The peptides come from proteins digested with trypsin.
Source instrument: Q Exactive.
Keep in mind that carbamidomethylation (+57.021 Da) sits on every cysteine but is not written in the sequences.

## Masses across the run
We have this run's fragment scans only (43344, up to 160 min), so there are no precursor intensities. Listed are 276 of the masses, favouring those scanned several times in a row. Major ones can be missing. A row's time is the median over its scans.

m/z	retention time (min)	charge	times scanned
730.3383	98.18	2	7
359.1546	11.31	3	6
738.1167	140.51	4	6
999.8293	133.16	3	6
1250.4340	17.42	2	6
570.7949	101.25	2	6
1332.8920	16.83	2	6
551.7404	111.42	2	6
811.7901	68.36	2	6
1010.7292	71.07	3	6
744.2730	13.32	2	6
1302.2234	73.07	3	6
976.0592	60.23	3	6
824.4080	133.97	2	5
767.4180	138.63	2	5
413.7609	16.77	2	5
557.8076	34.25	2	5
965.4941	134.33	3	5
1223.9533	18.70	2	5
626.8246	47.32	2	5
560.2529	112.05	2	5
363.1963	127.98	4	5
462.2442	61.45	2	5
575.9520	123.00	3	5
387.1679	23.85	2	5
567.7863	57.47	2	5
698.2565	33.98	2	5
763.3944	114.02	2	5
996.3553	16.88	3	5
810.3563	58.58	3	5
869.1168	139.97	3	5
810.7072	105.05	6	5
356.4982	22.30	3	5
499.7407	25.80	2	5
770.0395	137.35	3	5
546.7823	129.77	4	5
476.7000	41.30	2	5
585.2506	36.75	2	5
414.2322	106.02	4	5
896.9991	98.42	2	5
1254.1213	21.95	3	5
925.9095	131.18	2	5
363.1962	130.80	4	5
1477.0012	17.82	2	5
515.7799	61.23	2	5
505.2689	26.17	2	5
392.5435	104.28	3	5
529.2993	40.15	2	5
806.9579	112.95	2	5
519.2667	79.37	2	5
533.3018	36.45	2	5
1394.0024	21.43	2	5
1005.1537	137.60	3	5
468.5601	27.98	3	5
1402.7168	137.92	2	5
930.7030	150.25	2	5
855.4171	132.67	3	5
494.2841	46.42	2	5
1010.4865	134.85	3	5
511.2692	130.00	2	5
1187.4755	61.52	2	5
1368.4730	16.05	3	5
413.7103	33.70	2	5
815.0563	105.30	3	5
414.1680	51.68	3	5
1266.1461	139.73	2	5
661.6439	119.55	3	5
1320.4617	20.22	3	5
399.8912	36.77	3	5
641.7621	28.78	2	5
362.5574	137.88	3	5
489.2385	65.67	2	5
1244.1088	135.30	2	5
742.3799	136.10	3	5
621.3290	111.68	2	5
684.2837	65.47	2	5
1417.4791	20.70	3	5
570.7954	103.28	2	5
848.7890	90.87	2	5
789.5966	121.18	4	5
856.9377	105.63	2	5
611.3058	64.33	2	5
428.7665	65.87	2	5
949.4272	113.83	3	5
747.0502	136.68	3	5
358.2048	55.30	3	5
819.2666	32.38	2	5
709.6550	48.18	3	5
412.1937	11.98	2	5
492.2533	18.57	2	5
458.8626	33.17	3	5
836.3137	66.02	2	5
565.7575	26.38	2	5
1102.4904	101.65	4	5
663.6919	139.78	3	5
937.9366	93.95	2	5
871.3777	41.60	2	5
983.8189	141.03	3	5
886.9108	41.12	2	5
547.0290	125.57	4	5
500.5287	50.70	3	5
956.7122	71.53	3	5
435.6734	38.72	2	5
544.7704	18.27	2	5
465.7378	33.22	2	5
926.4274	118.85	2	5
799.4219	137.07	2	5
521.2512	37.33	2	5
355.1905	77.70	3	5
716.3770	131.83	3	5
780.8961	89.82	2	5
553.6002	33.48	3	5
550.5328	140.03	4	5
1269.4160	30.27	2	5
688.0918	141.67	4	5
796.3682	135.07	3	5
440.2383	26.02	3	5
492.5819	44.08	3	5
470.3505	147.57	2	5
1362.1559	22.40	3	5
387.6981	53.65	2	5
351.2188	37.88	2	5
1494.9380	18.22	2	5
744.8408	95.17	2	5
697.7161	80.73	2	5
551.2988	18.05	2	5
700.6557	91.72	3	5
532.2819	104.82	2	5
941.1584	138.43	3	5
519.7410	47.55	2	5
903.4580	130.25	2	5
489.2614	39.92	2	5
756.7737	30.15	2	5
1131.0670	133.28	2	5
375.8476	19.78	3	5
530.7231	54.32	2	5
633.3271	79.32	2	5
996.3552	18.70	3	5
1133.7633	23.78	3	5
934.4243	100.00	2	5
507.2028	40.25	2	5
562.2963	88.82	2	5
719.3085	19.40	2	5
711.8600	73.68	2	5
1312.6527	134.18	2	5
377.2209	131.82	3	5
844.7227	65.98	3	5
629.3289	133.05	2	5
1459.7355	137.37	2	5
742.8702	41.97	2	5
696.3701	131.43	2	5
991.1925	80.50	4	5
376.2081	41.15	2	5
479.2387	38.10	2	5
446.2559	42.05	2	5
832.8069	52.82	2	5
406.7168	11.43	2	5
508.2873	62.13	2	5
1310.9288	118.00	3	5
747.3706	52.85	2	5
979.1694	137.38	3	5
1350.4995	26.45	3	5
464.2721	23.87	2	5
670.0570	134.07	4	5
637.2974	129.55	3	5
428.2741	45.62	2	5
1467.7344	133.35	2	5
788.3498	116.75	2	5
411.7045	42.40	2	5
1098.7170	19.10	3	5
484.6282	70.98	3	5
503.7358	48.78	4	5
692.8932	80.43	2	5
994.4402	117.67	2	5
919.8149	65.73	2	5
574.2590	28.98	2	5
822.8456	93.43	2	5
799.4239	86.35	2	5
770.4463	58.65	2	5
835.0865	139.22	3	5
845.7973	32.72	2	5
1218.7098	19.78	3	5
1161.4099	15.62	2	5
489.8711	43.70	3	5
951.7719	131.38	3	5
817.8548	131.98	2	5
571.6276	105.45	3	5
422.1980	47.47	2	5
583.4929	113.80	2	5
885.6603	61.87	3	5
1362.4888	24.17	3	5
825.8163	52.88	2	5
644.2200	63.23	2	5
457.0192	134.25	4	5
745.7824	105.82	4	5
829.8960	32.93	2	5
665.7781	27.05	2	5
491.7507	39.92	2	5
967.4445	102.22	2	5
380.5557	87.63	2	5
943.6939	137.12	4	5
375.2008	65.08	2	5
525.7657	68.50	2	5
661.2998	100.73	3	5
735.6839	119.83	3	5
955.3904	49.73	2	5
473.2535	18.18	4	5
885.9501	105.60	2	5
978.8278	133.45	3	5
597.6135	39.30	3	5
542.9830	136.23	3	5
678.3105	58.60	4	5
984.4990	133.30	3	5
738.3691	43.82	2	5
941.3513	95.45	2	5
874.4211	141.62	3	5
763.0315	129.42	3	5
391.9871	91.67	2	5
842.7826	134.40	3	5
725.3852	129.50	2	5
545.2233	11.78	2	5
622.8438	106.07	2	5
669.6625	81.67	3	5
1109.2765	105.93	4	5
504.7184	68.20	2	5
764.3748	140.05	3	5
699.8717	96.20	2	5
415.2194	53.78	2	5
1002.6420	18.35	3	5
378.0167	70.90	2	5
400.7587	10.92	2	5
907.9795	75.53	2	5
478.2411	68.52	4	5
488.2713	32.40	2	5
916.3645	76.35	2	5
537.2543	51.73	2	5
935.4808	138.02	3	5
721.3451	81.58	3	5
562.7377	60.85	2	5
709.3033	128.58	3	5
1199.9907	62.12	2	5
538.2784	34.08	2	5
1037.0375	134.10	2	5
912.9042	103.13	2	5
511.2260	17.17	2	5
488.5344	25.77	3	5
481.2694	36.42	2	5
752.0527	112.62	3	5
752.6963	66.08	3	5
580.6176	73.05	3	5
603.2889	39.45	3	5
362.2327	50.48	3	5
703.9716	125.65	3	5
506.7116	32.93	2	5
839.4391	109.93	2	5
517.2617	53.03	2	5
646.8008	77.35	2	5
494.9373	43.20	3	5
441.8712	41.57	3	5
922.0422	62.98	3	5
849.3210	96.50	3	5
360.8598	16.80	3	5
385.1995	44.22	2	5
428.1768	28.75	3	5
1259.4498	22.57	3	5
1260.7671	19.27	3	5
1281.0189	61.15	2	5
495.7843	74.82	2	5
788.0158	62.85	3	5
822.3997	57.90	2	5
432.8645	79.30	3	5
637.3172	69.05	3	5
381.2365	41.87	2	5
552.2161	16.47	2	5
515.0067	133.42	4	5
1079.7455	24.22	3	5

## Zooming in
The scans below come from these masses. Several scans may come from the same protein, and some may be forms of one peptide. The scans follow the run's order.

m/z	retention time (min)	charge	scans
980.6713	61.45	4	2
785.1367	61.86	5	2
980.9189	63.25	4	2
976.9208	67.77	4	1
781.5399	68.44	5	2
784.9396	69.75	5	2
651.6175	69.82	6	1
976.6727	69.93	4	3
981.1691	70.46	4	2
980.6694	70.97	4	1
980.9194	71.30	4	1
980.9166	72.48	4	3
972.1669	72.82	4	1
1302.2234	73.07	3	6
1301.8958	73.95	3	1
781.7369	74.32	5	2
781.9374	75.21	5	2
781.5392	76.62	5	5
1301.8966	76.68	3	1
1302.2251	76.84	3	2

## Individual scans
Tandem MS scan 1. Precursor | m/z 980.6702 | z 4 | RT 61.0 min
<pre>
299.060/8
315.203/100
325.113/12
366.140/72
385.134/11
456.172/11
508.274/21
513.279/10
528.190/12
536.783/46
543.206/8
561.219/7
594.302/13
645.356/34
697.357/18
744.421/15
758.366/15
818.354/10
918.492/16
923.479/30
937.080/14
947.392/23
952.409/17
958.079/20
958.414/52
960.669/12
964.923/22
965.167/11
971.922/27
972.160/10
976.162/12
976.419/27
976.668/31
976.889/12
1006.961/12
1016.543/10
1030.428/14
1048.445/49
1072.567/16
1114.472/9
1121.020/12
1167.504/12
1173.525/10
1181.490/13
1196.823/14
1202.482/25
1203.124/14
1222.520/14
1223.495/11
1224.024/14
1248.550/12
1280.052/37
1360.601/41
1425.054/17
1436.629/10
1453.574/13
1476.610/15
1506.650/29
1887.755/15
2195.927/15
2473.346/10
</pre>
Fragment annotation: y3 +PAK = 315.203, y6 +SKD = 645.356, y7 +V = 744.421, y9 +SS = 918.492, y10^2+ +P = 508.274, y11 +G = 1072.567, y11^2+ = 536.783, y12^2+ +D = 594.302, y24^2+ = 1222.520, y25^2+ +N[Deamidated] = 1280.052, y28^2+ +PSE = 1436.629, y28^3+ = 958.079, b6 = 561.219, b8 +KE = 818.354, b9 +E = 947.392, b10 +T = 1048.445, b14 = 1476.610, b23^2+ = 1223.495, b35^3+ = 1202.482, b4-H2O = 385.134, b5-H2O = 456.172, b6-H2O = 543.206, b10-H2O = 1030.428, prec-H2O^4+ = 976.162, prec-NH3^4+ = 976.419, y28^3+ isotope = 958.414, prec-NH3^4+ isotope = 976.668
Likeliest peptide: DASEASKEETPSEN[Deamidated]GM[Oxidation]NNGDHEVASEDGPSSVSKDPAK
Confidence: toss-up
Close rivals: DASEASKEETPSENGM[Oxidation]NN[Deamidated]GDHEVASEDGPSSVSKDPAK (long shot); DASEASKEETPSEN[Deamidated]GMNNGDH[Oxidation]EVASEDGPSSVSKDPAK (long shot)
The fragments leave the site open.

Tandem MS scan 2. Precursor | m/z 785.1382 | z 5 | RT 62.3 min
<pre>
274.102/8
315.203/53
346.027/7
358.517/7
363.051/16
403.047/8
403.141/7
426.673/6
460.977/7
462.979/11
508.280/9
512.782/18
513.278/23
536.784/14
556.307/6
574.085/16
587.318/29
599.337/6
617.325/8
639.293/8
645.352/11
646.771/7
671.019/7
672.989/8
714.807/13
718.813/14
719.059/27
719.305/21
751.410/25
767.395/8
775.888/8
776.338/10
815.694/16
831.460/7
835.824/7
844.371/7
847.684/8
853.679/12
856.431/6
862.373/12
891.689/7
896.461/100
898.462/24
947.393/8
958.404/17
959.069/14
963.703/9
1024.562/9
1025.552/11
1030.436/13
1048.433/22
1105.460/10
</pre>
Fragment annotation: y3 +PAK = 315.203, y6 +SKD = 645.352, y8 +SV = 831.460, y10^2+ +PS = 508.280, y11^2+ +G = 536.784, b3 +DAS = 274.102, b4 +E = 403.141, b9 = 947.393, b10 +T = 1048.433, b10-H2O = 1030.436
Likeliest peptide: DASEASKEETPSEN[Deamidated]GM[Oxidation]NNGDHEVASEDGPSSVSKDPAK isolated at M+2
Confidence: long shot
Close rivals: DASEASKEETPSENGM[Oxidation]NN[Deamidated]GDHEVASEDGPSSVSKDPAK isolated at M+2 (long shot); DASEASKEETPSENGM[Oxidation]N[Deamidated]NGDHEVASEDGPSSVSKDPAK isolated at M+2 (long shot)

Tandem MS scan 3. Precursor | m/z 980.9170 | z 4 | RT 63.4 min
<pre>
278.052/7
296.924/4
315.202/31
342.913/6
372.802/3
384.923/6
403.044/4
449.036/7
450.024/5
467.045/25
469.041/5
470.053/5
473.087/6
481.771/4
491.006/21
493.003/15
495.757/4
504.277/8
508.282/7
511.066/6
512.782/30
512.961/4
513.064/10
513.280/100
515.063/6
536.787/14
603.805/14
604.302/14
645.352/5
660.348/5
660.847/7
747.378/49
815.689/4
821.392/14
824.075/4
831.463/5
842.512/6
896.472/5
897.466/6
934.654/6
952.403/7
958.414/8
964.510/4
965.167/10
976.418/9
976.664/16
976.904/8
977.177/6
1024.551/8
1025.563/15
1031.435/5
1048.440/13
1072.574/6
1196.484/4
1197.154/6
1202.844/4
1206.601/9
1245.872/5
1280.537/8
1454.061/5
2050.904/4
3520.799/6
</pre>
Fragment annotation: y3 +PAK = 315.202, y6 +SKD = 645.352, y8 +SV = 831.463, y10^2+ +PS = 508.282, y11 +G = 1072.574, y11^2+ = 536.787, y24^3+ = 815.689, y25^2+ +N[Deamidated] = 1280.537, y28^3+ +PSE = 958.414, b10 = 1048.440, b10-NH3 = 1031.435, prec-H2O^4+ = 976.418, prec-NH3^4+ = 976.664
Likeliest peptide: DASEASKEETPSEN[Deamidated]GM[Oxidation]NN[Deamidated]GDHEVASEDGPSSVSKDPAK
Confidence: long shot
Close rivals: DASEASKEETPSEN[Deamidated]GM[Oxidation]N[Deamidated]NGDHEVASEDGPSSVSKDPAK (long shot); DASEASKEETPSENGM[Oxidation]N[Deamidated]N[Deamidated]GDHEVASEDGPSSVSKDPAK (long shot)
The fragments leave the site open.

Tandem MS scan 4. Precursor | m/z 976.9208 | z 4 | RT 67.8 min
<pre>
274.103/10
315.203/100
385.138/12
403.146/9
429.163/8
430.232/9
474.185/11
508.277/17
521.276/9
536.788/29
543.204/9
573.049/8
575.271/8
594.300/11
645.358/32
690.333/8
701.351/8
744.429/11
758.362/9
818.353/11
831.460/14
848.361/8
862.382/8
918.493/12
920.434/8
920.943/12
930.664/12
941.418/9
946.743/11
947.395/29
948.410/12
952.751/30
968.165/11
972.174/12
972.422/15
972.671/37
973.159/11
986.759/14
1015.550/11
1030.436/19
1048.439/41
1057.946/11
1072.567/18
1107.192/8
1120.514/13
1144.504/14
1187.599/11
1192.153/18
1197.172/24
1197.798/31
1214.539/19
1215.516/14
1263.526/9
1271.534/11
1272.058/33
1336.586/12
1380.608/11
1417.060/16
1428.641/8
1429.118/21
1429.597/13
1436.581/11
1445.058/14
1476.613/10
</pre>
Fragment annotation: y3 +PAK = 315.203, y4 +D = 430.232, y6 +SK = 645.358, y7 +V = 744.429, y8 +S = 831.460, y9 +S = 918.493, y10 +P = 1015.550, y10^2+ = 508.277, y11 +G = 1072.567, y11^2+ = 536.788, y12 +D = 1187.599, y12^2+ = 594.300, y18^2+ = 920.434, y25^2+ = 1272.058, y25^3+ = 848.361, y26^2+ +E = 1336.586, y28^2+ +PS = 1428.641, y28^3+ = 952.751, b3 +DAS = 274.103, b4 +E = 403.146, b5 +A = 474.185, b8 +SKE = 818.353, b9 +E = 947.395, b10 +T = 1048.439, b28^2+ = 1445.058, b35^3+ = 1197.172, b4-H2O = 385.138, b6-H2O = 543.204, b10-H2O = 1030.436, b12-H2O = 1214.539, b12-NH3 = 1215.516, prec-H2O^4+ = 972.174, prec-NH3^4+ = 972.422, y18^2+ isotope = 920.943, prec-NH3^4+ isotope = 972.671
Likeliest peptide: DASEASKEETPSENGMNN[Deamidated]GDHEVASEDGPSSVSKDPAK isolated at M+1
Confidence: toss-up
Close rivals: DASEASKEETPSENGMN[Deamidated]NGDHEVASEDGPSSVSKDPAK isolated at M+1 (long shot); DASEASKEETPSEN[Deamidated]GMNN[Deamidated]GDHEVASEDGPSSVSKDPAK (long shot)

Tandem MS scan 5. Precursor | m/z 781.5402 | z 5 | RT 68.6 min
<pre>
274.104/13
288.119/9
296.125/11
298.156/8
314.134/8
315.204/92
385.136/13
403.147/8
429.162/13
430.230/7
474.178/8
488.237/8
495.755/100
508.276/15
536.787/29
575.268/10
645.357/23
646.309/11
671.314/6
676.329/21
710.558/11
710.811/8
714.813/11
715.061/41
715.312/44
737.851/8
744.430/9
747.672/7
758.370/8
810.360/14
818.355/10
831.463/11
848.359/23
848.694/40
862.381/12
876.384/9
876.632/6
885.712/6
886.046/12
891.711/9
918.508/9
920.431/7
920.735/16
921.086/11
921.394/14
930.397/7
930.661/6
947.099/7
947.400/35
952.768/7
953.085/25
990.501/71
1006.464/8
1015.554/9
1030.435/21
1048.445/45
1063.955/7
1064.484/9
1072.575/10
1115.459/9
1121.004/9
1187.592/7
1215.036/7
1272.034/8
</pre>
Fragment annotation: y3 +PAK = 315.204, y4 +D = 430.230, y6 +SK = 645.357, y7 +V = 744.430, y8 +S = 831.463, y10 +PS = 1015.554, y10^2+ = 508.276, y11 +G = 1072.575, y11^2+ = 536.787, y12 +D = 1187.592, y15^2+ +ASE = 737.851, y18^2+ +HEV = 920.431, y20^2+ +GD = 1006.464, y20^3+ = 671.314, y22^2+ +NN[Deamidated] = 1121.004, y22^3+ = 747.672, y24^2+ +GM = 1215.036, y24^3+ = 810.360, y25^3+ +N = 848.359, b3 +DAS = 274.104, b4 +E = 403.147, b5 +A = 474.178, b8 +SKE = 818.355, b9 +E = 947.400, b10 +T = 1048.445, b4-H2O = 385.136, b10-H2O = 1030.435, int. ASE = 288.119, int. PSE-H2O = 296.125, int. PSE = 314.134, int. KEET = 488.237, y25^3+ isotope = 848.694
Likeliest peptide: DASEASKEETPSENGMNN[Deamidated]GDHEVASEDGPSSVSKDPAK
Confidence: likely
Close rivals: DASEASKEETPSENGMN[Deamidated]NGDHEVASEDGPSSVSKDPAK (long shot); DASEASKEETPSENGMNNGDHEVASEDGPSSVSKDPAK isolated at M+1 (long shot); DASEASKEETPSEN[Deamidated]GMNNGDHEVASEDGPSSVSKDPAK (long shot)

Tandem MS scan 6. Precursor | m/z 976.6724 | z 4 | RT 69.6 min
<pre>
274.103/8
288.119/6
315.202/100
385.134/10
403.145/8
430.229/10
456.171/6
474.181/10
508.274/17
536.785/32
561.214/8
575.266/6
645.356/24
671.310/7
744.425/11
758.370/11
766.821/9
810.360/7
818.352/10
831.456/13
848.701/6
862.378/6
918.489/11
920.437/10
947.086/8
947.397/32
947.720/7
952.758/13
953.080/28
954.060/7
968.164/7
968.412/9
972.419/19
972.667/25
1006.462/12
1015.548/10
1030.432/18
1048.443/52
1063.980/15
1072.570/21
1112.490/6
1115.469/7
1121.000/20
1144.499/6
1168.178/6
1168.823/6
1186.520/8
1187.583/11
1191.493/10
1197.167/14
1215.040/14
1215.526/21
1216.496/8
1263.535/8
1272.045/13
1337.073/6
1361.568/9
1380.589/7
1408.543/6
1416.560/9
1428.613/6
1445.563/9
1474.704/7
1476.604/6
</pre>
Fragment annotation: y3 +PAK = 315.202, y4 +D = 430.229, y6 +SK = 645.356, y7 +V = 744.425, y8 +S = 831.456, y9 +S = 918.489, y10 +P = 1015.548, y10^2+ = 508.274, y11 +G = 1072.570, y11^2+ = 536.785, y12 +D = 1187.583, y15 +ASE = 1474.704, y18^2+ +HEV = 920.437, y20^2+ +GD = 1006.462, y20^3+ = 671.310, y21^2+ +N[Deamidated] = 1063.980, y22^2+ +N = 1121.000, y23^2+ +M = 1186.520, y24^2+ +G = 1215.040, y24^3+ = 810.360, y25^2+ +N = 1272.045, y28^2+ +PSE = 1428.613, b3 +DAS = 274.103, b4 +E = 403.145, b5 +A = 474.181, b6 +S = 561.214, b8 +KE = 818.352, b9 +E = 947.397, b10 +T = 1048.443, b13 +PSE = 1361.568, b15^2+ +NG = 766.821, b27^2+ = 1416.560, b35^3+ = 1197.167, y22-NH3^2+ = 1112.490, b4-H2O = 385.134, b5-H2O = 456.171, b10-H2O = 1030.432, prec-NH3^4+ = 972.419, int. ASE = 288.119, prec-NH3^4+ isotope = 972.667
Likeliest peptide: DASEASKEETPSENGMNN[Deamidated]GDHEVASEDGPSSVSKDPAK
Confidence: very likely

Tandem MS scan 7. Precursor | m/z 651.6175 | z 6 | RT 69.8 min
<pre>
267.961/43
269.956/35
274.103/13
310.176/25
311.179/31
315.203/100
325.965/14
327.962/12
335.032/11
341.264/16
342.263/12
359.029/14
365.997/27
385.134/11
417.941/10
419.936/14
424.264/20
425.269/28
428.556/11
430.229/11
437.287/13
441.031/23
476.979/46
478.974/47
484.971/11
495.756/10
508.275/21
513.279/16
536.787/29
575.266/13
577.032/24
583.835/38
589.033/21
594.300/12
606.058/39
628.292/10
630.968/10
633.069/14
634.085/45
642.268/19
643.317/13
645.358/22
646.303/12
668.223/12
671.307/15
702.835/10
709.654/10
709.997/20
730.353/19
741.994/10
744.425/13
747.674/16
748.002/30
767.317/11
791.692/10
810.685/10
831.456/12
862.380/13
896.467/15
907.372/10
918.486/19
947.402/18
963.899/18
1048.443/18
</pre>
Fragment annotation: y3 +PAK = 315.203, y4 +D = 430.229, y6 +SK = 645.358, y7 +V = 744.425, y8 +S = 831.456, y9 +S = 918.486, y10^2+ +P = 508.275, y11^2+ +G = 536.787, y12^2+ +D = 594.300, y20^3+ = 671.307, b3 +DAS = 274.103, b9 = 947.402, b10 +T = 1048.443, b15^2+ = 767.317, b4-H2O = 385.134
Likeliest peptide: DASEASKEETPSEN[Deamidated]GMNNGDHEVASEDGPSSVSKDPAK isolated at M+1
Confidence: likely
Close rivals: DASEASKEETPSENGMNN[Deamidated]GDHEVASEDGPSSVSKDPAK isolated at M+1 (long shot)

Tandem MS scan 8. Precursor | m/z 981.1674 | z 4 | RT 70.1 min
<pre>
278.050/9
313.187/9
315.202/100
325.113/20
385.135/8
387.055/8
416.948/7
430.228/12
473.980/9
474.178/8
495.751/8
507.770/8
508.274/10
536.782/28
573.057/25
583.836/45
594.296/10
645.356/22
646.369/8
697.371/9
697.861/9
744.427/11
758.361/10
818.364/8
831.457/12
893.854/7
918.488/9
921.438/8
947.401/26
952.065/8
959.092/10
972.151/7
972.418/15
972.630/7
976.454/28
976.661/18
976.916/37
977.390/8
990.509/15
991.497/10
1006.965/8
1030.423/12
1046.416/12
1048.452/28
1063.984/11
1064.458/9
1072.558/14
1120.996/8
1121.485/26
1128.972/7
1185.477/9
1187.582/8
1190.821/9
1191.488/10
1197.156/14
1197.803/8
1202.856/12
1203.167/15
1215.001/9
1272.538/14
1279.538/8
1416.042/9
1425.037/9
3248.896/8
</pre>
Fragment annotation: y3 +PAK = 315.202, y4 +D = 430.228, y6 +SK = 645.356, y7 +V = 744.427, y8 +S = 831.457, y9 +S = 918.488, y10^2+ +P = 508.274, y11 +G = 1072.558, y11^2+ = 536.782, y12 +D = 1187.582, y12^2+ = 594.296, y21^2+ = 1063.984, y22^2+ +N = 1120.996, b5 = 474.178, b8 +SKE = 818.364, b9 +E = 947.401, b10 +T = 1048.452, b30^3+ = 1030.423, b4-H2O = 385.135, b27-NH3^2+ = 1416.042
Likeliest peptide: DASEASKEETPSENGM[Oxidation]NN[Deamidated]GDHEVASEDGPSSVSKDPAK isolated at M+2
Confidence: likely

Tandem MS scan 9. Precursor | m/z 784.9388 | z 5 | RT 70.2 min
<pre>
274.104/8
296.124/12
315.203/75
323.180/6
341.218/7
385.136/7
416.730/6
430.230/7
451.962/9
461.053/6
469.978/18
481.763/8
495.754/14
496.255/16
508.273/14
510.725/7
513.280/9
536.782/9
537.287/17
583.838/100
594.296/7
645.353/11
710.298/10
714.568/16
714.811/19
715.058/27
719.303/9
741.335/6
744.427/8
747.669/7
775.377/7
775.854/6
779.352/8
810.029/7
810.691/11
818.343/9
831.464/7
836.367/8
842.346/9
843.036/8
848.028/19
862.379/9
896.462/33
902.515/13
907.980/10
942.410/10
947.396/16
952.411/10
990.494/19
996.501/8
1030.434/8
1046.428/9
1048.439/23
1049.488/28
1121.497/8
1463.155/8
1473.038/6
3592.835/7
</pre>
Fragment annotation: y3 +PAK = 315.203, y4 +D = 430.230, y6 +SK = 645.353, y6^2+ = 323.180, y7 +V = 744.427, y8 +S = 831.464, y10^2+ +PS = 508.273, y11^2+ +G = 536.782, y12^2+ +D = 594.296, b3 +DAS = 274.104, b8 = 818.343, b9 +E = 947.396, b10 +T = 1048.439, b4-H2O = 385.136, b10-H2O = 1030.434, y11^2+ isotope = 537.287
Likeliest peptide: DASEASKEETPSEN[Deamidated]GM[Oxidation]NNGDHEVASEDGPSSVSKDPAK isolated at M+1
Confidence: toss-up
Close rivals: DASEASKEETPSENGM[Oxidation]NN[Deamidated]GDHEVASEDGPSSVSKDPAK isolated at M+1 (long shot); DASEASKEETPSENGM[Oxidation]NNGDHEVASEDGPSSVSKDPAK isolated at M+2 (long shot); DASEASKEETPSENGM[Oxidation]N[Deamidated]NGDHEVASEDGPSSVSKDPAK isolated at M+1 (long shot)
Deamidation and a 13C precursor both add about 1 Da.

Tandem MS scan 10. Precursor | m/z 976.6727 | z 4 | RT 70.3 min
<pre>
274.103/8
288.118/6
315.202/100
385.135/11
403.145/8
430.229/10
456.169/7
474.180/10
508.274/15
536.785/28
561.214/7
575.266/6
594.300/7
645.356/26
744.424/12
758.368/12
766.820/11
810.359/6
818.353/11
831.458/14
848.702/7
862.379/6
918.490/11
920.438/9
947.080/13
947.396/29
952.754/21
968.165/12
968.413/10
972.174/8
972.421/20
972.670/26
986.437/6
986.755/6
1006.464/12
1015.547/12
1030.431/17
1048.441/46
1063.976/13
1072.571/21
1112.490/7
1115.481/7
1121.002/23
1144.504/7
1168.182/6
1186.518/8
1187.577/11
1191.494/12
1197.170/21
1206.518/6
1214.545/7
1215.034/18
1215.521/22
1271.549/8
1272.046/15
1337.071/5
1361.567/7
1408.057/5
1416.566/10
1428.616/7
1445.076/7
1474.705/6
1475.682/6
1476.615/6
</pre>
The same precursor as scan 6. Recurring here: scan 6's y20^2+, y21^2+, y22^2+, y23^2+, y24^2+, y24^3+, y25^2+ and y28^2+.
Fragment annotation: y3 +PAK = 315.202, y4 +D = 430.229, y6 +SK = 645.356, y7 +V = 744.424, y8 +S = 831.458, y9 +S = 918.490, y10 +P = 1015.547, y10^2+ = 508.274, y11 +G = 1072.571, y11^2+ = 536.785, y12 +D = 1187.577, y12^2+ = 594.300, y15 +ASE = 1474.705, y18^2+ +HEV = 920.438, y20^2+ +GD = 1006.464, y21^2+ +N[Deamidated] = 1063.976, y22^2+ +N = 1121.002, y23^2+ +M = 1186.518, y24^2+ +G = 1215.034, y24^3+ = 810.359, y25^2+ +N = 1272.046, y28^2+ +PSE = 1428.616, y28^3+ = 952.754, y29^3+ +T = 986.437, b3 +DAS = 274.103, b4 +E = 403.145, b5 +A = 474.180, b6 +S = 561.214, b8 +KE = 818.353, b9 +E = 947.396, b10 +T = 1048.441, b13 +PSE = 1361.567, b15^2+ +NG = 766.820, b27^2+ = 1416.566, b28^2+ +G = 1445.076, b35^3+ = 1197.170, y22-NH3^2+ = 1112.490, y24-NH3^2+ = 1206.518, b4-H2O = 385.135, b5-H2O = 456.169, b10-H2O = 1030.431, prec-H2O^4+ = 972.174, prec-NH3^4+ = 972.421, int. ASE = 288.118, prec-NH3^4+ isotope = 972.670
Likeliest peptide: DASEASKEETPSENGMNN[Deamidated]GDHEVASEDGPSSVSKDPAK
Confidence: near certain

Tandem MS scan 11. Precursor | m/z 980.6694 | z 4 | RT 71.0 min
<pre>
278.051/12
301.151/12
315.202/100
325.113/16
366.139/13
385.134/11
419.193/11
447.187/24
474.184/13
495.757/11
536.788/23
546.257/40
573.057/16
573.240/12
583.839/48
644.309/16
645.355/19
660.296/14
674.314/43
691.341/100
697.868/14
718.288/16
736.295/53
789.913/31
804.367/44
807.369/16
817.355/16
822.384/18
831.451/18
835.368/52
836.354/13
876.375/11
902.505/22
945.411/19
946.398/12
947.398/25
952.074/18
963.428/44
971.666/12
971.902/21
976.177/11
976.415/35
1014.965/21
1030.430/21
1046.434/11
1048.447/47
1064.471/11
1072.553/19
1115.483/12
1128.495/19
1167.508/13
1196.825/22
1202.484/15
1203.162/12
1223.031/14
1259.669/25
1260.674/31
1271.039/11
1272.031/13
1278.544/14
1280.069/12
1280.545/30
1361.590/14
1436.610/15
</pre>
Fragment annotation: y3 +PAK = 315.202, y6 +SKD = 645.355, y8 +SV = 831.451, y11 +GPS = 1072.553, y11^2+ = 536.788, y24^2+ = 1223.031, y25^2+ +N = 1280.069, y28^2+ +PSE = 1436.610, b5 = 474.184, b9 = 947.398, b10 +T = 1048.447, b13 +PSE = 1361.590, b35^3+ = 1202.484, y25-H2O^2+ = 1271.039, b4-H2O = 385.134, b10-H2O = 1030.430, prec-H2O^4+ = 976.177, prec-NH3^4+ = 976.415
Likeliest peptide: DASEASKEETPSENGM[Oxidation]NN[Deamidated]GDHEVASEDGPSSVSKDPAK
Confidence: toss-up
Close rivals: DASEASKEETPSEN[Deamidated]GM[Oxidation]NNGDHEVASEDGPSSVSKDPAK (long shot); DASEASKEETPSENGM[Oxidation]N[Deamidated]NGDHEVASEDGPSSVSKDPAK (long shot)
The fragments leave the site open.

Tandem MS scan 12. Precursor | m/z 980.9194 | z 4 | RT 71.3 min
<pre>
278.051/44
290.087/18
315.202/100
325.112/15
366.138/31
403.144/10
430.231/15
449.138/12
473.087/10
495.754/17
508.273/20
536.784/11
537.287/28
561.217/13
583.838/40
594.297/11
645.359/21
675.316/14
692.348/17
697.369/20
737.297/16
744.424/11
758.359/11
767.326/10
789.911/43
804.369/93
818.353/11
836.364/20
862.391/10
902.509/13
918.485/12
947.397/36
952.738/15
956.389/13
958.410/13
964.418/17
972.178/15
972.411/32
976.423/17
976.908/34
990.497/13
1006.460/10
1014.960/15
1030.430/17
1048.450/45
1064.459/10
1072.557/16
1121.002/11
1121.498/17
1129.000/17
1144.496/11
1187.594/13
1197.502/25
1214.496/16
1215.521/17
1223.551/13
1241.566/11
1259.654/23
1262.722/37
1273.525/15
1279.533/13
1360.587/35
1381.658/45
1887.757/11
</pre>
Fragment annotation: y3 +PAK = 315.202, y4 +D = 430.231, y6 +SK = 645.359, y7 +V = 744.424, y9 +SS = 918.485, y10^2+ +P = 508.273, y11 +G = 1072.557, y11^2+ = 536.784, y12 +D = 1187.594, y12^2+ = 594.297, y20^2+ = 1006.460, b4 = 403.144, b6 +AS = 561.217, b8 +KE = 818.353, b9 +E = 947.397, b10 +T = 1048.450, b15^2+ = 767.326, b10-H2O = 1030.430, b12-H2O = 1214.496, b12-NH3 = 1215.521, prec-NH3^4+ = 976.423, y11^2+ isotope = 537.287
Likeliest peptide: DASEASKEETPSEN[Deamidated]GM[Oxidation]NNGDHEVASEDGPSSVSKDPAK isolated at M+1
Confidence: long shot
Close rivals: DASEASKEETPSEN[Deamidated]GM[Oxidation]NN[Deamidated]GDHEVASEDGPSSVSKDPAK (long shot); DASEASKEETPSENGM[Oxidation]N[Deamidated]NGDHEVASEDGPSSVSKDPAK isolated at M+1 (long shot)

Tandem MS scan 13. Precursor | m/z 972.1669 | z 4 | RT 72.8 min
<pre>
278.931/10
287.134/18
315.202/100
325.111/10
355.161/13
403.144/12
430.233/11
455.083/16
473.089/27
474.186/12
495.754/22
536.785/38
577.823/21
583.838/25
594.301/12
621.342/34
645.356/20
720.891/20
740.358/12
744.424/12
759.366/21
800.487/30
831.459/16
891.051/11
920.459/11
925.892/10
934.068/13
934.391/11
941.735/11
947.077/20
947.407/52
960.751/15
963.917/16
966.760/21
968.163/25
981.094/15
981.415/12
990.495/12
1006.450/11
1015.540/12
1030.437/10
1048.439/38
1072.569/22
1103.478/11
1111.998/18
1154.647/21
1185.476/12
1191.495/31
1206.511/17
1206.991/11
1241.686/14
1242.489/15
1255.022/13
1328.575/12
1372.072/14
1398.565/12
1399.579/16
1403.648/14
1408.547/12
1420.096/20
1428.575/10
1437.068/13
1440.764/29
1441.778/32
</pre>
Fragment annotation: y3 +PAK = 315.202, y4 +D = 430.233, y6 +SK = 645.356, y7 +V = 744.424, y8 +S = 831.459, y10 +PS = 1015.540, y11 +G = 1072.569, y11^2+ = 536.785, y12^2+ +D = 594.301, y14 +SE = 1403.648, y20^2+ = 1006.450, y22^2+ +NN[Ammonia-loss] = 1111.998, b4 = 403.144, b5 +A = 474.186, b9 = 947.407, b10 +T = 1048.439, y22-NH3^2+ = 1103.478, b10-H2O = 1030.437, b27-H2O^2+ = 1398.565
Likeliest peptide: DASEASKEETPSENGMNN[Ammonia-loss]GDHEVASEDGPSSVSKDPAK
Confidence: long shot
Close rivals: DASEASKEETPSENGMN[Ammonia-loss]NGDHEVASEDGPSSVSKDPAK (long shot)
The fragments leave the site open.

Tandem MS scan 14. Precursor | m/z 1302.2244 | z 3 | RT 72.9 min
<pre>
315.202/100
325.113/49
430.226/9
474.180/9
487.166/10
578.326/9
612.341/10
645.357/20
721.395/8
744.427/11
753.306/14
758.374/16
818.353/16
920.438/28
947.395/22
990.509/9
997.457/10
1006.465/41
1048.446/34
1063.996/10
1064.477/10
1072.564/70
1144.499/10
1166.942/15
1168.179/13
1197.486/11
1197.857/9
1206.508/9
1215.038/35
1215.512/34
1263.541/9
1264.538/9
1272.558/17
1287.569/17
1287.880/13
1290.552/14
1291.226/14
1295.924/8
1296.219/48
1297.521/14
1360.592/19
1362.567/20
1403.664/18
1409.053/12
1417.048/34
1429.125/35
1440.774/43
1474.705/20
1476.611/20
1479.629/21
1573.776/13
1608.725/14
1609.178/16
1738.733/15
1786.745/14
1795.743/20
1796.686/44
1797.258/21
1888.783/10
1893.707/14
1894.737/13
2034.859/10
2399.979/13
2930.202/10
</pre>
Against scan 10, this peptide measures about 0.99 Da heavier. Shared peaks include scan 10's y4, y6, y7, y11, y15, y18^2+, y20^2+ and y24^2+. Shifted by that mass, divided by the ion's charge: scan 10's b27^2+ to 1417.048, y25^2+ to 1272.558, y28^2+ to 1429.125.
Fragment annotation: y3 +PAK = 315.202, y4 +D = 430.226, y6 +SK = 645.357, y7 +V = 744.427, y11 = 1072.564, y14 +SED = 1403.664, y15 +A = 1474.705, y16 +V = 1573.776, y18^2+ +HE = 920.438, y20^2+ +GD = 1006.465, y24^2+ = 1215.038, y25^2+ +N[Deamidated] = 1272.558, y28^2+ +PSE = 1429.125, y29^2+ +T = 1479.629, b5 = 474.180, b8 +SKE = 818.353, b9 +E = 947.395, b10 +T = 1048.446, b14 = 1476.611, b18 = 1893.707, b27^2+ = 1417.048, b35^2+ = 1795.743, y20-H2O^2+ = 997.457, y24-NH3^2+ = 1206.508, y25-H2O^2+ = 1263.541, b12-NH3 = 1215.512, b35-H2O^2+ = 1786.745, prec-H2O^3+ = 1296.219
Likeliest peptide: DASEASKEETPSEN[Deamidated]GMNN[Deamidated]GDHEVASEDGPSSVSKDPAK
Confidence: likely

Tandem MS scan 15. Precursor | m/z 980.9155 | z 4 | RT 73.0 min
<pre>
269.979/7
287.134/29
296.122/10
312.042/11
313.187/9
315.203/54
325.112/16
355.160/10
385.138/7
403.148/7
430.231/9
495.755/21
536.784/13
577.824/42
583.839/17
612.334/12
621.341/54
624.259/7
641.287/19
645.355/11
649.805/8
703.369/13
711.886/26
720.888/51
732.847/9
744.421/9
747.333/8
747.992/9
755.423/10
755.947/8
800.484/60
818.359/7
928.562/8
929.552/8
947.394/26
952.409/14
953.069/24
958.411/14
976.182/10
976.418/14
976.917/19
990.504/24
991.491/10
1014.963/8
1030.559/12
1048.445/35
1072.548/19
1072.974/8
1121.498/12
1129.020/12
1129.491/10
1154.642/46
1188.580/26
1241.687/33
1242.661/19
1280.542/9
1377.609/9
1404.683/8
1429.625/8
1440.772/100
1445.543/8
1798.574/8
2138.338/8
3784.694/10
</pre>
Fragment annotation: y3 +PAK = 315.203, y4 +D = 430.231, y6 +SK = 645.355, y7 +V = 744.421, y11 = 1072.548, y11^2+ = 536.784, y25^2+ = 1280.542, y28^3+ +PSE = 958.411, b4 = 403.148, b8 = 818.359, b9 +E = 947.394, b10 +T = 1048.445, y13-H2O^2+ = 649.805, b4-H2O = 385.138, prec-H2O^4+ = 976.418
Likeliest peptide: DASEASKEETPSEN[Deamidated]GM[Oxidation]NN[Deamidated]GDHEVASEDGPSSVSKDPAK
Confidence: long shot
Close rivals: DASEASKEETPSENGM[Oxidation]N[Deamidated]N[Deamidated]GDHEVASEDGPSSVSKDPAK (long shot); DASEASKEETPSEN[Deamidated]GM[Oxidation]N[Deamidated]NGDHEVASEDGPSSVSKDPAK (long shot); DASEASKEETPSENGMN[Deamidated]N[Deamidated]GDH[Oxidation]EVASEDGPSSVSKDPAK (long shot)
The fragments leave the site open.

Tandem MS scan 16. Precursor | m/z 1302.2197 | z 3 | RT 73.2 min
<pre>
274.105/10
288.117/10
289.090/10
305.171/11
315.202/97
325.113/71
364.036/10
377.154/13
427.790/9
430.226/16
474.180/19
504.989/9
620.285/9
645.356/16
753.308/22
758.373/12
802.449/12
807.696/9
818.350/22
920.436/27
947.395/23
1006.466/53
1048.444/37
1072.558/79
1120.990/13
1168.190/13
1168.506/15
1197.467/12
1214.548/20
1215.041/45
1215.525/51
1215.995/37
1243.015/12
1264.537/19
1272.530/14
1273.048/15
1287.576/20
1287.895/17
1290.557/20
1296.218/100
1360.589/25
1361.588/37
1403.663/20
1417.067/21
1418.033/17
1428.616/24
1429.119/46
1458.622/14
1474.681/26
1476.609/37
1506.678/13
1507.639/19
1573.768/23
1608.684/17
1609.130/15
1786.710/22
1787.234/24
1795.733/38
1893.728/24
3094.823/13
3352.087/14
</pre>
Relative to scan 10, the neutral mass is about 0.98 Da heavier. Recurring here: that scan's y4, y6, y11, y15, y18^2+, y20^2+, y22^2+ and y24^2+. Shifted by that mass, divided by the ion's charge: that scan's b27^2+ to 1417.067, y25^2+ to 1272.530, y28^2+ to 1429.119.
Fragment annotation: y3 +PAK = 315.202, y4 +D = 430.226, y6 +SK = 645.356, y11 = 1072.558, y14 +SED = 1403.663, y15 +A = 1474.681, y16 +V = 1573.768, y18^2+ +HE = 920.436, y20^2+ +GD = 1006.466, y22^2+ +NN[Deamidated] = 1120.990, y24^2+ +GM = 1215.041, y25^2+ +N[Deamidated] = 1272.530, y28^2+ +PSE = 1429.119, y31^2+ +EET = 1608.684, b3 +DAS = 274.105, b5 +EA = 474.180, b8 +SKE = 818.350, b9 +E = 947.395, b10 +T = 1048.444, b13 +PSE = 1361.588, b14 +N[Deamidated] = 1476.609, b18 = 1893.728, b23^2+ = 1215.995, b27^2+ = 1417.067, b35^2+ = 1795.733, b12-NH3 = 1215.525, b35-H2O^2+ = 1786.710, b35-NH3^2+ = 1787.234, prec-H2O^3+ = 1296.218, int. ASE = 288.117
Likeliest peptide: DASEASKEETPSEN[Deamidated]GMNN[Deamidated]GDHEVASEDGPSSVSKDPAK
Confidence: very likely

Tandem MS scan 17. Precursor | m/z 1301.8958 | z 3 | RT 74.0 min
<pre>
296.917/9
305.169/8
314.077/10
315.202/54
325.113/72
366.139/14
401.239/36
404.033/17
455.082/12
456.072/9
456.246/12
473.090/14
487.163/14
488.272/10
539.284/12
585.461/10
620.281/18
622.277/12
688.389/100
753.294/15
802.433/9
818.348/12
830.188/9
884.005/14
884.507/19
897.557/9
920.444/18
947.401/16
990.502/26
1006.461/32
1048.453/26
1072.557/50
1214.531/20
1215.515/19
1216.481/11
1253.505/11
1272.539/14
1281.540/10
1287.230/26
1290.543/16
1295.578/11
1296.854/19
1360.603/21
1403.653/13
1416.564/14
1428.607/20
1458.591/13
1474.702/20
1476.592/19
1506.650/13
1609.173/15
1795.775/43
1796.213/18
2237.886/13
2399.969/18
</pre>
The same neutral mass as scan 10, at another charge, but 4 min later. A modification may sit on another residue here, which would move the fragments between the two sites. Shared peaks include that scan's b10, b27^2+, y3, y11, y15, y18^2+, y20^2+ and y28^2+.
Fragment annotation: y3 +PAK = 315.202, y11 = 1072.557, y14 +SED = 1403.653, y15 +A = 1474.702, y18^2+ +HEV = 920.444, y20^2+ +GD = 1006.461, y24^2+ = 1214.531, y28^2+ = 1428.607, b8 = 818.348, b9 +E = 947.401, b10 +T = 1048.453, b14 = 1476.592, b27^2+ = 1416.564, b12-NH3 = 1215.515, b14-H2O = 1458.591
Likeliest peptide: DASEASKEETPSEN[Deamidated]GMNNGDHEVASEDGPSSVSKDPAK
Confidence: very likely

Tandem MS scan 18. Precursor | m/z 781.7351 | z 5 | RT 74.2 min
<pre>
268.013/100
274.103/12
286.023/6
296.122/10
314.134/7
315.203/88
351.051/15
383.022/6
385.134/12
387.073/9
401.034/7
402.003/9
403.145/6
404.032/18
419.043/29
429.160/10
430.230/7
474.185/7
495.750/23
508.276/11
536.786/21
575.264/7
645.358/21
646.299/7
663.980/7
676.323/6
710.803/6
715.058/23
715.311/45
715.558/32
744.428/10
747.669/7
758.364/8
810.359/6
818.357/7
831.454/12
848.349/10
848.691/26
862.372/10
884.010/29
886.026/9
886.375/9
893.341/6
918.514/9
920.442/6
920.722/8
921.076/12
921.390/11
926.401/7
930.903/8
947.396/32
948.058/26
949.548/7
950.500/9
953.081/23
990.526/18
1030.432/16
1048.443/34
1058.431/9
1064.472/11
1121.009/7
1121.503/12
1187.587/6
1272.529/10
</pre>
Same neutral mass as scan 16, in a different charge state. The peaks in common include scan 16's b9, b10, y3, y4, y6, y18^2+, y22^2+ and y25^2+.
Fragment annotation: y3 +PAK = 315.203, y4 +D = 430.230, y6 +SK = 645.358, y7 +V = 744.428, y8 +S = 831.454, y10^2+ +PS = 508.276, y11^2+ +G = 536.786, y12 +D = 1187.587, y18^2+ = 920.442, y22^2+ = 1121.009, y22^3+ = 747.669, y24^3+ +GM = 810.359, y25^2+ +N[Deamidated] = 1272.529, y25^3+ = 848.691, y27^3+ +SE = 920.722, y28^3+ +P = 953.081, b3 +DAS = 274.103, b4 +E = 403.145, b5 +A = 474.185, b8 +SKE = 818.357, b9 +E = 947.396, b10 +T = 1048.443, b4-H2O = 385.134, b10-H2O = 1030.432, int. PSE-H2O = 296.122, int. PSE = 314.134, int. PSEN[Deamidated] = 429.160, y22^2+ isotope = 1121.503
Likeliest peptide: DASEASKEETPSEN[Deamidated]GMNN[Deamidated]GDHEVASEDGPSSVSKDPAK
Confidence: likely
Close rivals: DASEASKEETPSEN[Deamidated]GMN[Deamidated]NGDHEVASEDGPSSVSKDPAK (long shot); DASEASKEETPSENGMN[Deamidated]N[Deamidated]GDHEVASEDGPSSVSKDPAK (long shot)
The fragments leave the site open.

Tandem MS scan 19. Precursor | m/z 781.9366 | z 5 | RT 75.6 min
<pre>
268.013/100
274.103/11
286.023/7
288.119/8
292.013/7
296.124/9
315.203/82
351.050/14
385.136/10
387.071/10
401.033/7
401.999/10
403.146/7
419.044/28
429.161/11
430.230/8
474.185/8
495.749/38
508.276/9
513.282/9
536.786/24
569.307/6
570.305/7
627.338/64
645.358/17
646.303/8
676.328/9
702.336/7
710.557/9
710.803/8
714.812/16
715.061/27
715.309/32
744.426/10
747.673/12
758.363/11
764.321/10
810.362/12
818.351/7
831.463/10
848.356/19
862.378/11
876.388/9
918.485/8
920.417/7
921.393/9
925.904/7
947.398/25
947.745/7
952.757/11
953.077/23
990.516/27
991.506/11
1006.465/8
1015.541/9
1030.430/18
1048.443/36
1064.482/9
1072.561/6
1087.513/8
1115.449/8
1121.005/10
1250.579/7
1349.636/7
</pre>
Fragment annotation: y3 +PAK = 315.203, y4 +D = 430.230, y6 +SK = 645.358, y7 +V = 744.426, y8 +S = 831.463, y9 +S = 918.485, y10 +P = 1015.541, y10^2+ = 508.276, y11 +G = 1072.561, y11^2+ = 536.786, y14^2+ +SED = 702.336, y20^2+ = 1006.465, y22^2+ +NN[Deamidated] = 1121.005, y22^3+ = 747.673, y24^3+ +GM = 810.362, y28^3+ = 952.757, b3 +DAS = 274.103, b4 +E = 403.146, b5 +A = 474.185, b8 +SKE = 818.351, b9 +E = 947.398, b10 +T = 1048.443, y6-H2O = 627.338, b4-H2O = 385.136, b10-H2O = 1030.430, int. ASE = 288.119
Likeliest peptide: DASEASKEETPSENGMNN[Deamidated]GDHEVASEDGPSSVSKDPAK isolated at M+2
Confidence: toss-up
Close rivals: DASEASKEETPSEN[Deamidated]GMNNGDHEVASEDGPSSVSKDPAK isolated at M+2 (long shot); DASEASKEETPSENGMN[Deamidated]NGDHEVASEDGPSSVSKDPAK isolated at M+2 (long shot)

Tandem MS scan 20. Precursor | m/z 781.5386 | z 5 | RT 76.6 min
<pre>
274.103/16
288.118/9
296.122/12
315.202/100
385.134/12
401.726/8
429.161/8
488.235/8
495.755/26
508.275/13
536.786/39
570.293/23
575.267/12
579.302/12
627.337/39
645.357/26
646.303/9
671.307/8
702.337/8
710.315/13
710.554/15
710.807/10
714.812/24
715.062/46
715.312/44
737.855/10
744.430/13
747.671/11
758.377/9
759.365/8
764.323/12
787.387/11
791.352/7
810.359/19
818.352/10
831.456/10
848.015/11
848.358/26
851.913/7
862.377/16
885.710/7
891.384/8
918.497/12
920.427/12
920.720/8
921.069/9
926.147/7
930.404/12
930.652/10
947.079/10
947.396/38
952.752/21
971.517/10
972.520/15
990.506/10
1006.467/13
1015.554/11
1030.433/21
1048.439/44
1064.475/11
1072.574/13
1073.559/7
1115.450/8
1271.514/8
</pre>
Fragment annotation: y3 +PAK = 315.202, y6 +SKD = 645.357, y7 +V = 744.430, y8 +S = 831.456, y9 +S = 918.497, y10 +P = 1015.554, y10^2+ = 508.275, y11 +G = 1072.574, y11^2+ = 536.786, y14^2+ +SED = 702.337, y15^2+ +A = 737.855, y16^2+ +V = 787.387, y17^2+ +E = 851.913, y18^2+ +H = 920.427, y20^2+ +GD = 1006.467, y20^3+ = 671.307, y25^3+ = 848.358, y26^3+ +E = 891.384, y28^3+ +PS = 952.752, b3 +DAS = 274.103, b8 = 818.352, b9 +E = 947.396, b10 +T = 1048.439, y6-H2O = 627.337, b4-H2O = 385.134, b10-H2O = 1030.433, int. ASE = 288.118, int. PSEN[Deamidated] = 429.161, int. KEET = 488.235
Likeliest peptide: DASEASKEETPSEN[Deamidated]GMNNGDHEVASEDGPSSVSKDPAK
Confidence: toss-up
Close rivals: DASEASKEETPSENGMNN[Deamidated]GDHEVASEDGPSSVSKDPAK (toss-up); DASEASKEETPSENGMN[Deamidated]NGDHEVASEDGPSSVSKDPAK (long shot)
The fragments leave the site open.

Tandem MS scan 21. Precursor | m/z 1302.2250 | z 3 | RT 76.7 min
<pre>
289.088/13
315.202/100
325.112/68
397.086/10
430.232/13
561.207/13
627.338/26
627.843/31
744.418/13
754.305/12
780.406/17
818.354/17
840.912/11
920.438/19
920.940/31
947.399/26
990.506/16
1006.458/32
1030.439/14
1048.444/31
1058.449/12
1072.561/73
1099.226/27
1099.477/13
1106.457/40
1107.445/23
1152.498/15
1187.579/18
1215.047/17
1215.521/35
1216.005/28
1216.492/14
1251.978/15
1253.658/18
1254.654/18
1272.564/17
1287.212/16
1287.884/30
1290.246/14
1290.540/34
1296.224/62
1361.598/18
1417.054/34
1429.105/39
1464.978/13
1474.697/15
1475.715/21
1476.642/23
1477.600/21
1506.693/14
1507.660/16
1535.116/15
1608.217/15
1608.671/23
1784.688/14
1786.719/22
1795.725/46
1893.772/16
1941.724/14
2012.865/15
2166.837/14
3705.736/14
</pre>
The same precursor as scan 16, but 3 min later. Recurring here: that scan's y4, y11, y15, y18^2+, y20^2+, y24^2+, y28^2+ and y31^2+.
Fragment annotation: y3 +PAK = 315.202, y4 +D = 430.232, y7 +VSK = 744.418, y11 = 1072.561, y12 +D = 1187.579, y15 +ASE = 1474.697, y18^2+ +HEV = 920.438, y20^2+ +GD = 1006.458, y24^2+ = 1215.047, y25^2+ +N[Deamidated] = 1272.564, y28^2+ +PSE = 1429.105, y31^2+ +EET = 1608.671, b6 = 561.207, b8 +KE = 818.354, b9 +E = 947.399, b10 +T = 1048.444, b27^2+ = 1417.054, b35^2+ = 1795.725, y6-H2O = 627.338, b10-H2O = 1030.439, b12-NH3 = 1215.521, b35-H2O^2+ = 1786.719, prec-H2O^3+ = 1296.224, y18^2+ isotope = 920.940
Likeliest peptide: DASEASKEETPSEN[Deamidated]GMNN[Deamidated]GDHEVASEDGPSSVSKDPAK
Confidence: likely
Close rivals: DASEASKEETPSENGMN[Deamidated]N[Deamidated]GDHEVASEDGPSSVSKDPAK (long shot); DASEASKEETPSEN[Deamidated]GMN[Deamidated]NGDHEVASEDGPSSVSKDPAK (long shot)
The fragments leave the site open.

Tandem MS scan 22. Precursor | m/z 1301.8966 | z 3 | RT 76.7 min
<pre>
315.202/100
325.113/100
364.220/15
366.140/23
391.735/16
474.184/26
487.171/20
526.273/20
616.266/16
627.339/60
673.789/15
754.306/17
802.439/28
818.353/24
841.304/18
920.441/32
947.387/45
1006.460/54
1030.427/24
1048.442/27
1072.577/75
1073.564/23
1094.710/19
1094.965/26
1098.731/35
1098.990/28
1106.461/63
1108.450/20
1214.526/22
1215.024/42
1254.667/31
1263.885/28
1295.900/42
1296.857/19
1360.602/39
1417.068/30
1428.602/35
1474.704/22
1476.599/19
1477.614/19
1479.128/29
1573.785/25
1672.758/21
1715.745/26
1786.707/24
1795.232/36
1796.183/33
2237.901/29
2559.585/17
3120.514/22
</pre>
Same precursor as scan 17, but 3 min later. Shared peaks include scan 17's b14, y3, y11, y15, y18^2+, y20^2+, y24^2+ and y28^2+.
Fragment annotation: y3 +PAK = 315.202, y11 = 1072.577, y15 = 1474.704, y16 +V = 1573.785, y18^2+ +HE = 920.441, y20^2+ +GD = 1006.460, y24^2+ = 1214.526, y28^2+ = 1428.602, y29^2+ +T = 1479.128, y33^2+ = 1715.745, b5 = 474.184, b8 +SKE = 818.353, b9 +E = 947.387, b10 +T = 1048.442, b14 = 1476.599, b35^2+ = 1795.232, y6-H2O = 627.339, b10-H2O = 1030.427, b35-NH3^2+ = 1786.707, prec-H2O^3+ = 1295.900, y24^2+ isotope = 1215.024, b14 isotope = 1477.614
Likeliest peptide: DASEASKEETPSEN[Deamidated]GMNNGDHEVASEDGPSSVSKDPAK
Confidence: likely
Close rivals: DASEASKEETPSENGMNN[Deamidated]GDHEVASEDGPSSVSKDPAK (long shot)
The fragments leave the site open.

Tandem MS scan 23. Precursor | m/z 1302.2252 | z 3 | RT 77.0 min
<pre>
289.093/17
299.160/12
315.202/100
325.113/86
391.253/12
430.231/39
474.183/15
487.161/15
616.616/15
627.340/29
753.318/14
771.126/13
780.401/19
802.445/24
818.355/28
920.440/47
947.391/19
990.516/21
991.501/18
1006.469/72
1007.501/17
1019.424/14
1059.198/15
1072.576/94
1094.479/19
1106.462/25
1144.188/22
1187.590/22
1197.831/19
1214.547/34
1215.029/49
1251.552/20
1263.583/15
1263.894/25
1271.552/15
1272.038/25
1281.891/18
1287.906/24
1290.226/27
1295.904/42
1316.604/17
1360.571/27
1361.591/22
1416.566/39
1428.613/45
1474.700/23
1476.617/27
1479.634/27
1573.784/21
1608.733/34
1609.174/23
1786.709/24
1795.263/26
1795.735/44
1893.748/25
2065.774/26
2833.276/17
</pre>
Fragment annotation: y3 +PAK = 315.202, y4 +D = 430.231, y11 = 1072.576, y12 +D = 1187.590, y15 +ASE = 1474.700, y16 +V = 1573.784, y18^2+ +HE = 920.440, y20^2+ +GD = 1006.469, y24^2+ = 1214.547, y25^2+ +N[Deamidated] = 1272.038, y28^2+ +PSE = 1428.613, b5 = 474.183, b8 +SKE = 818.355, b9 +E = 947.391, b13 = 1361.591, b14 +N[Deamidated] = 1476.617, b27^2+ = 1416.566, b35^2+ = 1795.263, y6-H2O = 627.340, b35-NH3^2+ = 1786.709, prec-H2O^3+ = 1295.904
Likeliest peptide: DASEASKEETPSEN[Deamidated]GMNNGDHEVASEDGPSSVSKDPAK isolated at M+1
Confidence: likely
Close rivals: DASEASKEETPSEN[Deamidated]GMNN[Deamidated]GDHEVASEDGPSSVSKDPAK (long shot)

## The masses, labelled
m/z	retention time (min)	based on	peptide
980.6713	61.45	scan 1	DASEASKEETPSEN[Deamidated]GM[Oxidation]NNGDHEVASEDGPSSVSKDPAK (uncertain)
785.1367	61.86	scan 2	DASEASKEETPSEN[Deamidated]GM[Oxidation]NNGDHEVASEDGPSSVSKDPAK isolated at M+2 (only a guess)
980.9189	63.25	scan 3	DASEASKEETPSEN[Deamidated]GM[Oxidation]NN[Deamidated]GDHEVASEDGPSSVSKDPAK (only a guess)
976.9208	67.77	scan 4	DASEASKEETPSENGMNN[Deamidated]GDHEVASEDGPSSVSKDPAK isolated at M+1 (modification uncertain)
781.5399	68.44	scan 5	DASEASKEETPSENGMNN[Deamidated]GDHEVASEDGPSSVSKDPAK (modification uncertain)
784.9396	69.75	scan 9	DASEASKEETPSEN[Deamidated]GM[Oxidation]NNGDHEVASEDGPSSVSKDPAK isolated at M+1 (uncertain)
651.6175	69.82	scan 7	DASEASKEETPSEN[Deamidated]GMNNGDHEVASEDGPSSVSKDPAK isolated at M+1 (uncertain)
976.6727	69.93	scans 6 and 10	DASEASKEETPSENGMNN[Deamidated]GDHEVASEDGPSSVSKDPAK
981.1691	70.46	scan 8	DASEASKEETPSENGM[Oxidation]NN[Deamidated]GDHEVASEDGPSSVSKDPAK isolated at M+2 (uncertain)
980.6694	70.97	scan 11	DASEASKEETPSENGM[Oxidation]NN[Deamidated]GDHEVASEDGPSSVSKDPAK (only a guess)
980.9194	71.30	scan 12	DASEASKEETPSEN[Deamidated]GM[Oxidation]NNGDHEVASEDGPSSVSKDPAK isolated at M+1 (only a guess)
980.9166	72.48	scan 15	DASEASKEETPSEN[Deamidated]GM[Oxidation]NN[Deamidated]GDHEVASEDGPSSVSKDPAK (only a guess)
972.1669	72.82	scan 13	DASEASKEETPSENGMNN[Ammonia-loss]GDHEVASEDGPSSVSKDPAK (only a guess)
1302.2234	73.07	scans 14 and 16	DASEASKEETPSEN[Deamidated]GMNN[Deamidated]GDHEVASEDGPSSVSKDPAK
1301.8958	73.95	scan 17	DASEASKEETPSEN[Deamidated]GMNNGDHEVASEDGPSSVSKDPAK
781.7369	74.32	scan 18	DASEASKEETPSEN[Deamidated]GMNN[Deamidated]GDHEVASEDGPSSVSKDPAK (site uncertain)
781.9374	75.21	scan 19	DASEASKEETPSENGMNN[Deamidated]GDHEVASEDGPSSVSKDPAK isolated at M+2 (uncertain)
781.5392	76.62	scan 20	DASEASKEETPSEN[Deamidated]GMNNGDHEVASEDGPSSVSKDPAK (site uncertain)
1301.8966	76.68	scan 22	DASEASKEETPSEN[Deamidated]GMNNGDHEVASEDGPSSVSKDPAK (site uncertain)
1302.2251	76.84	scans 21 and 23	DASEASKEETPSEN[Deamidated]GMNNGDHEVASEDGPSSVSKDPAK isolated at M+1 (modification uncertain)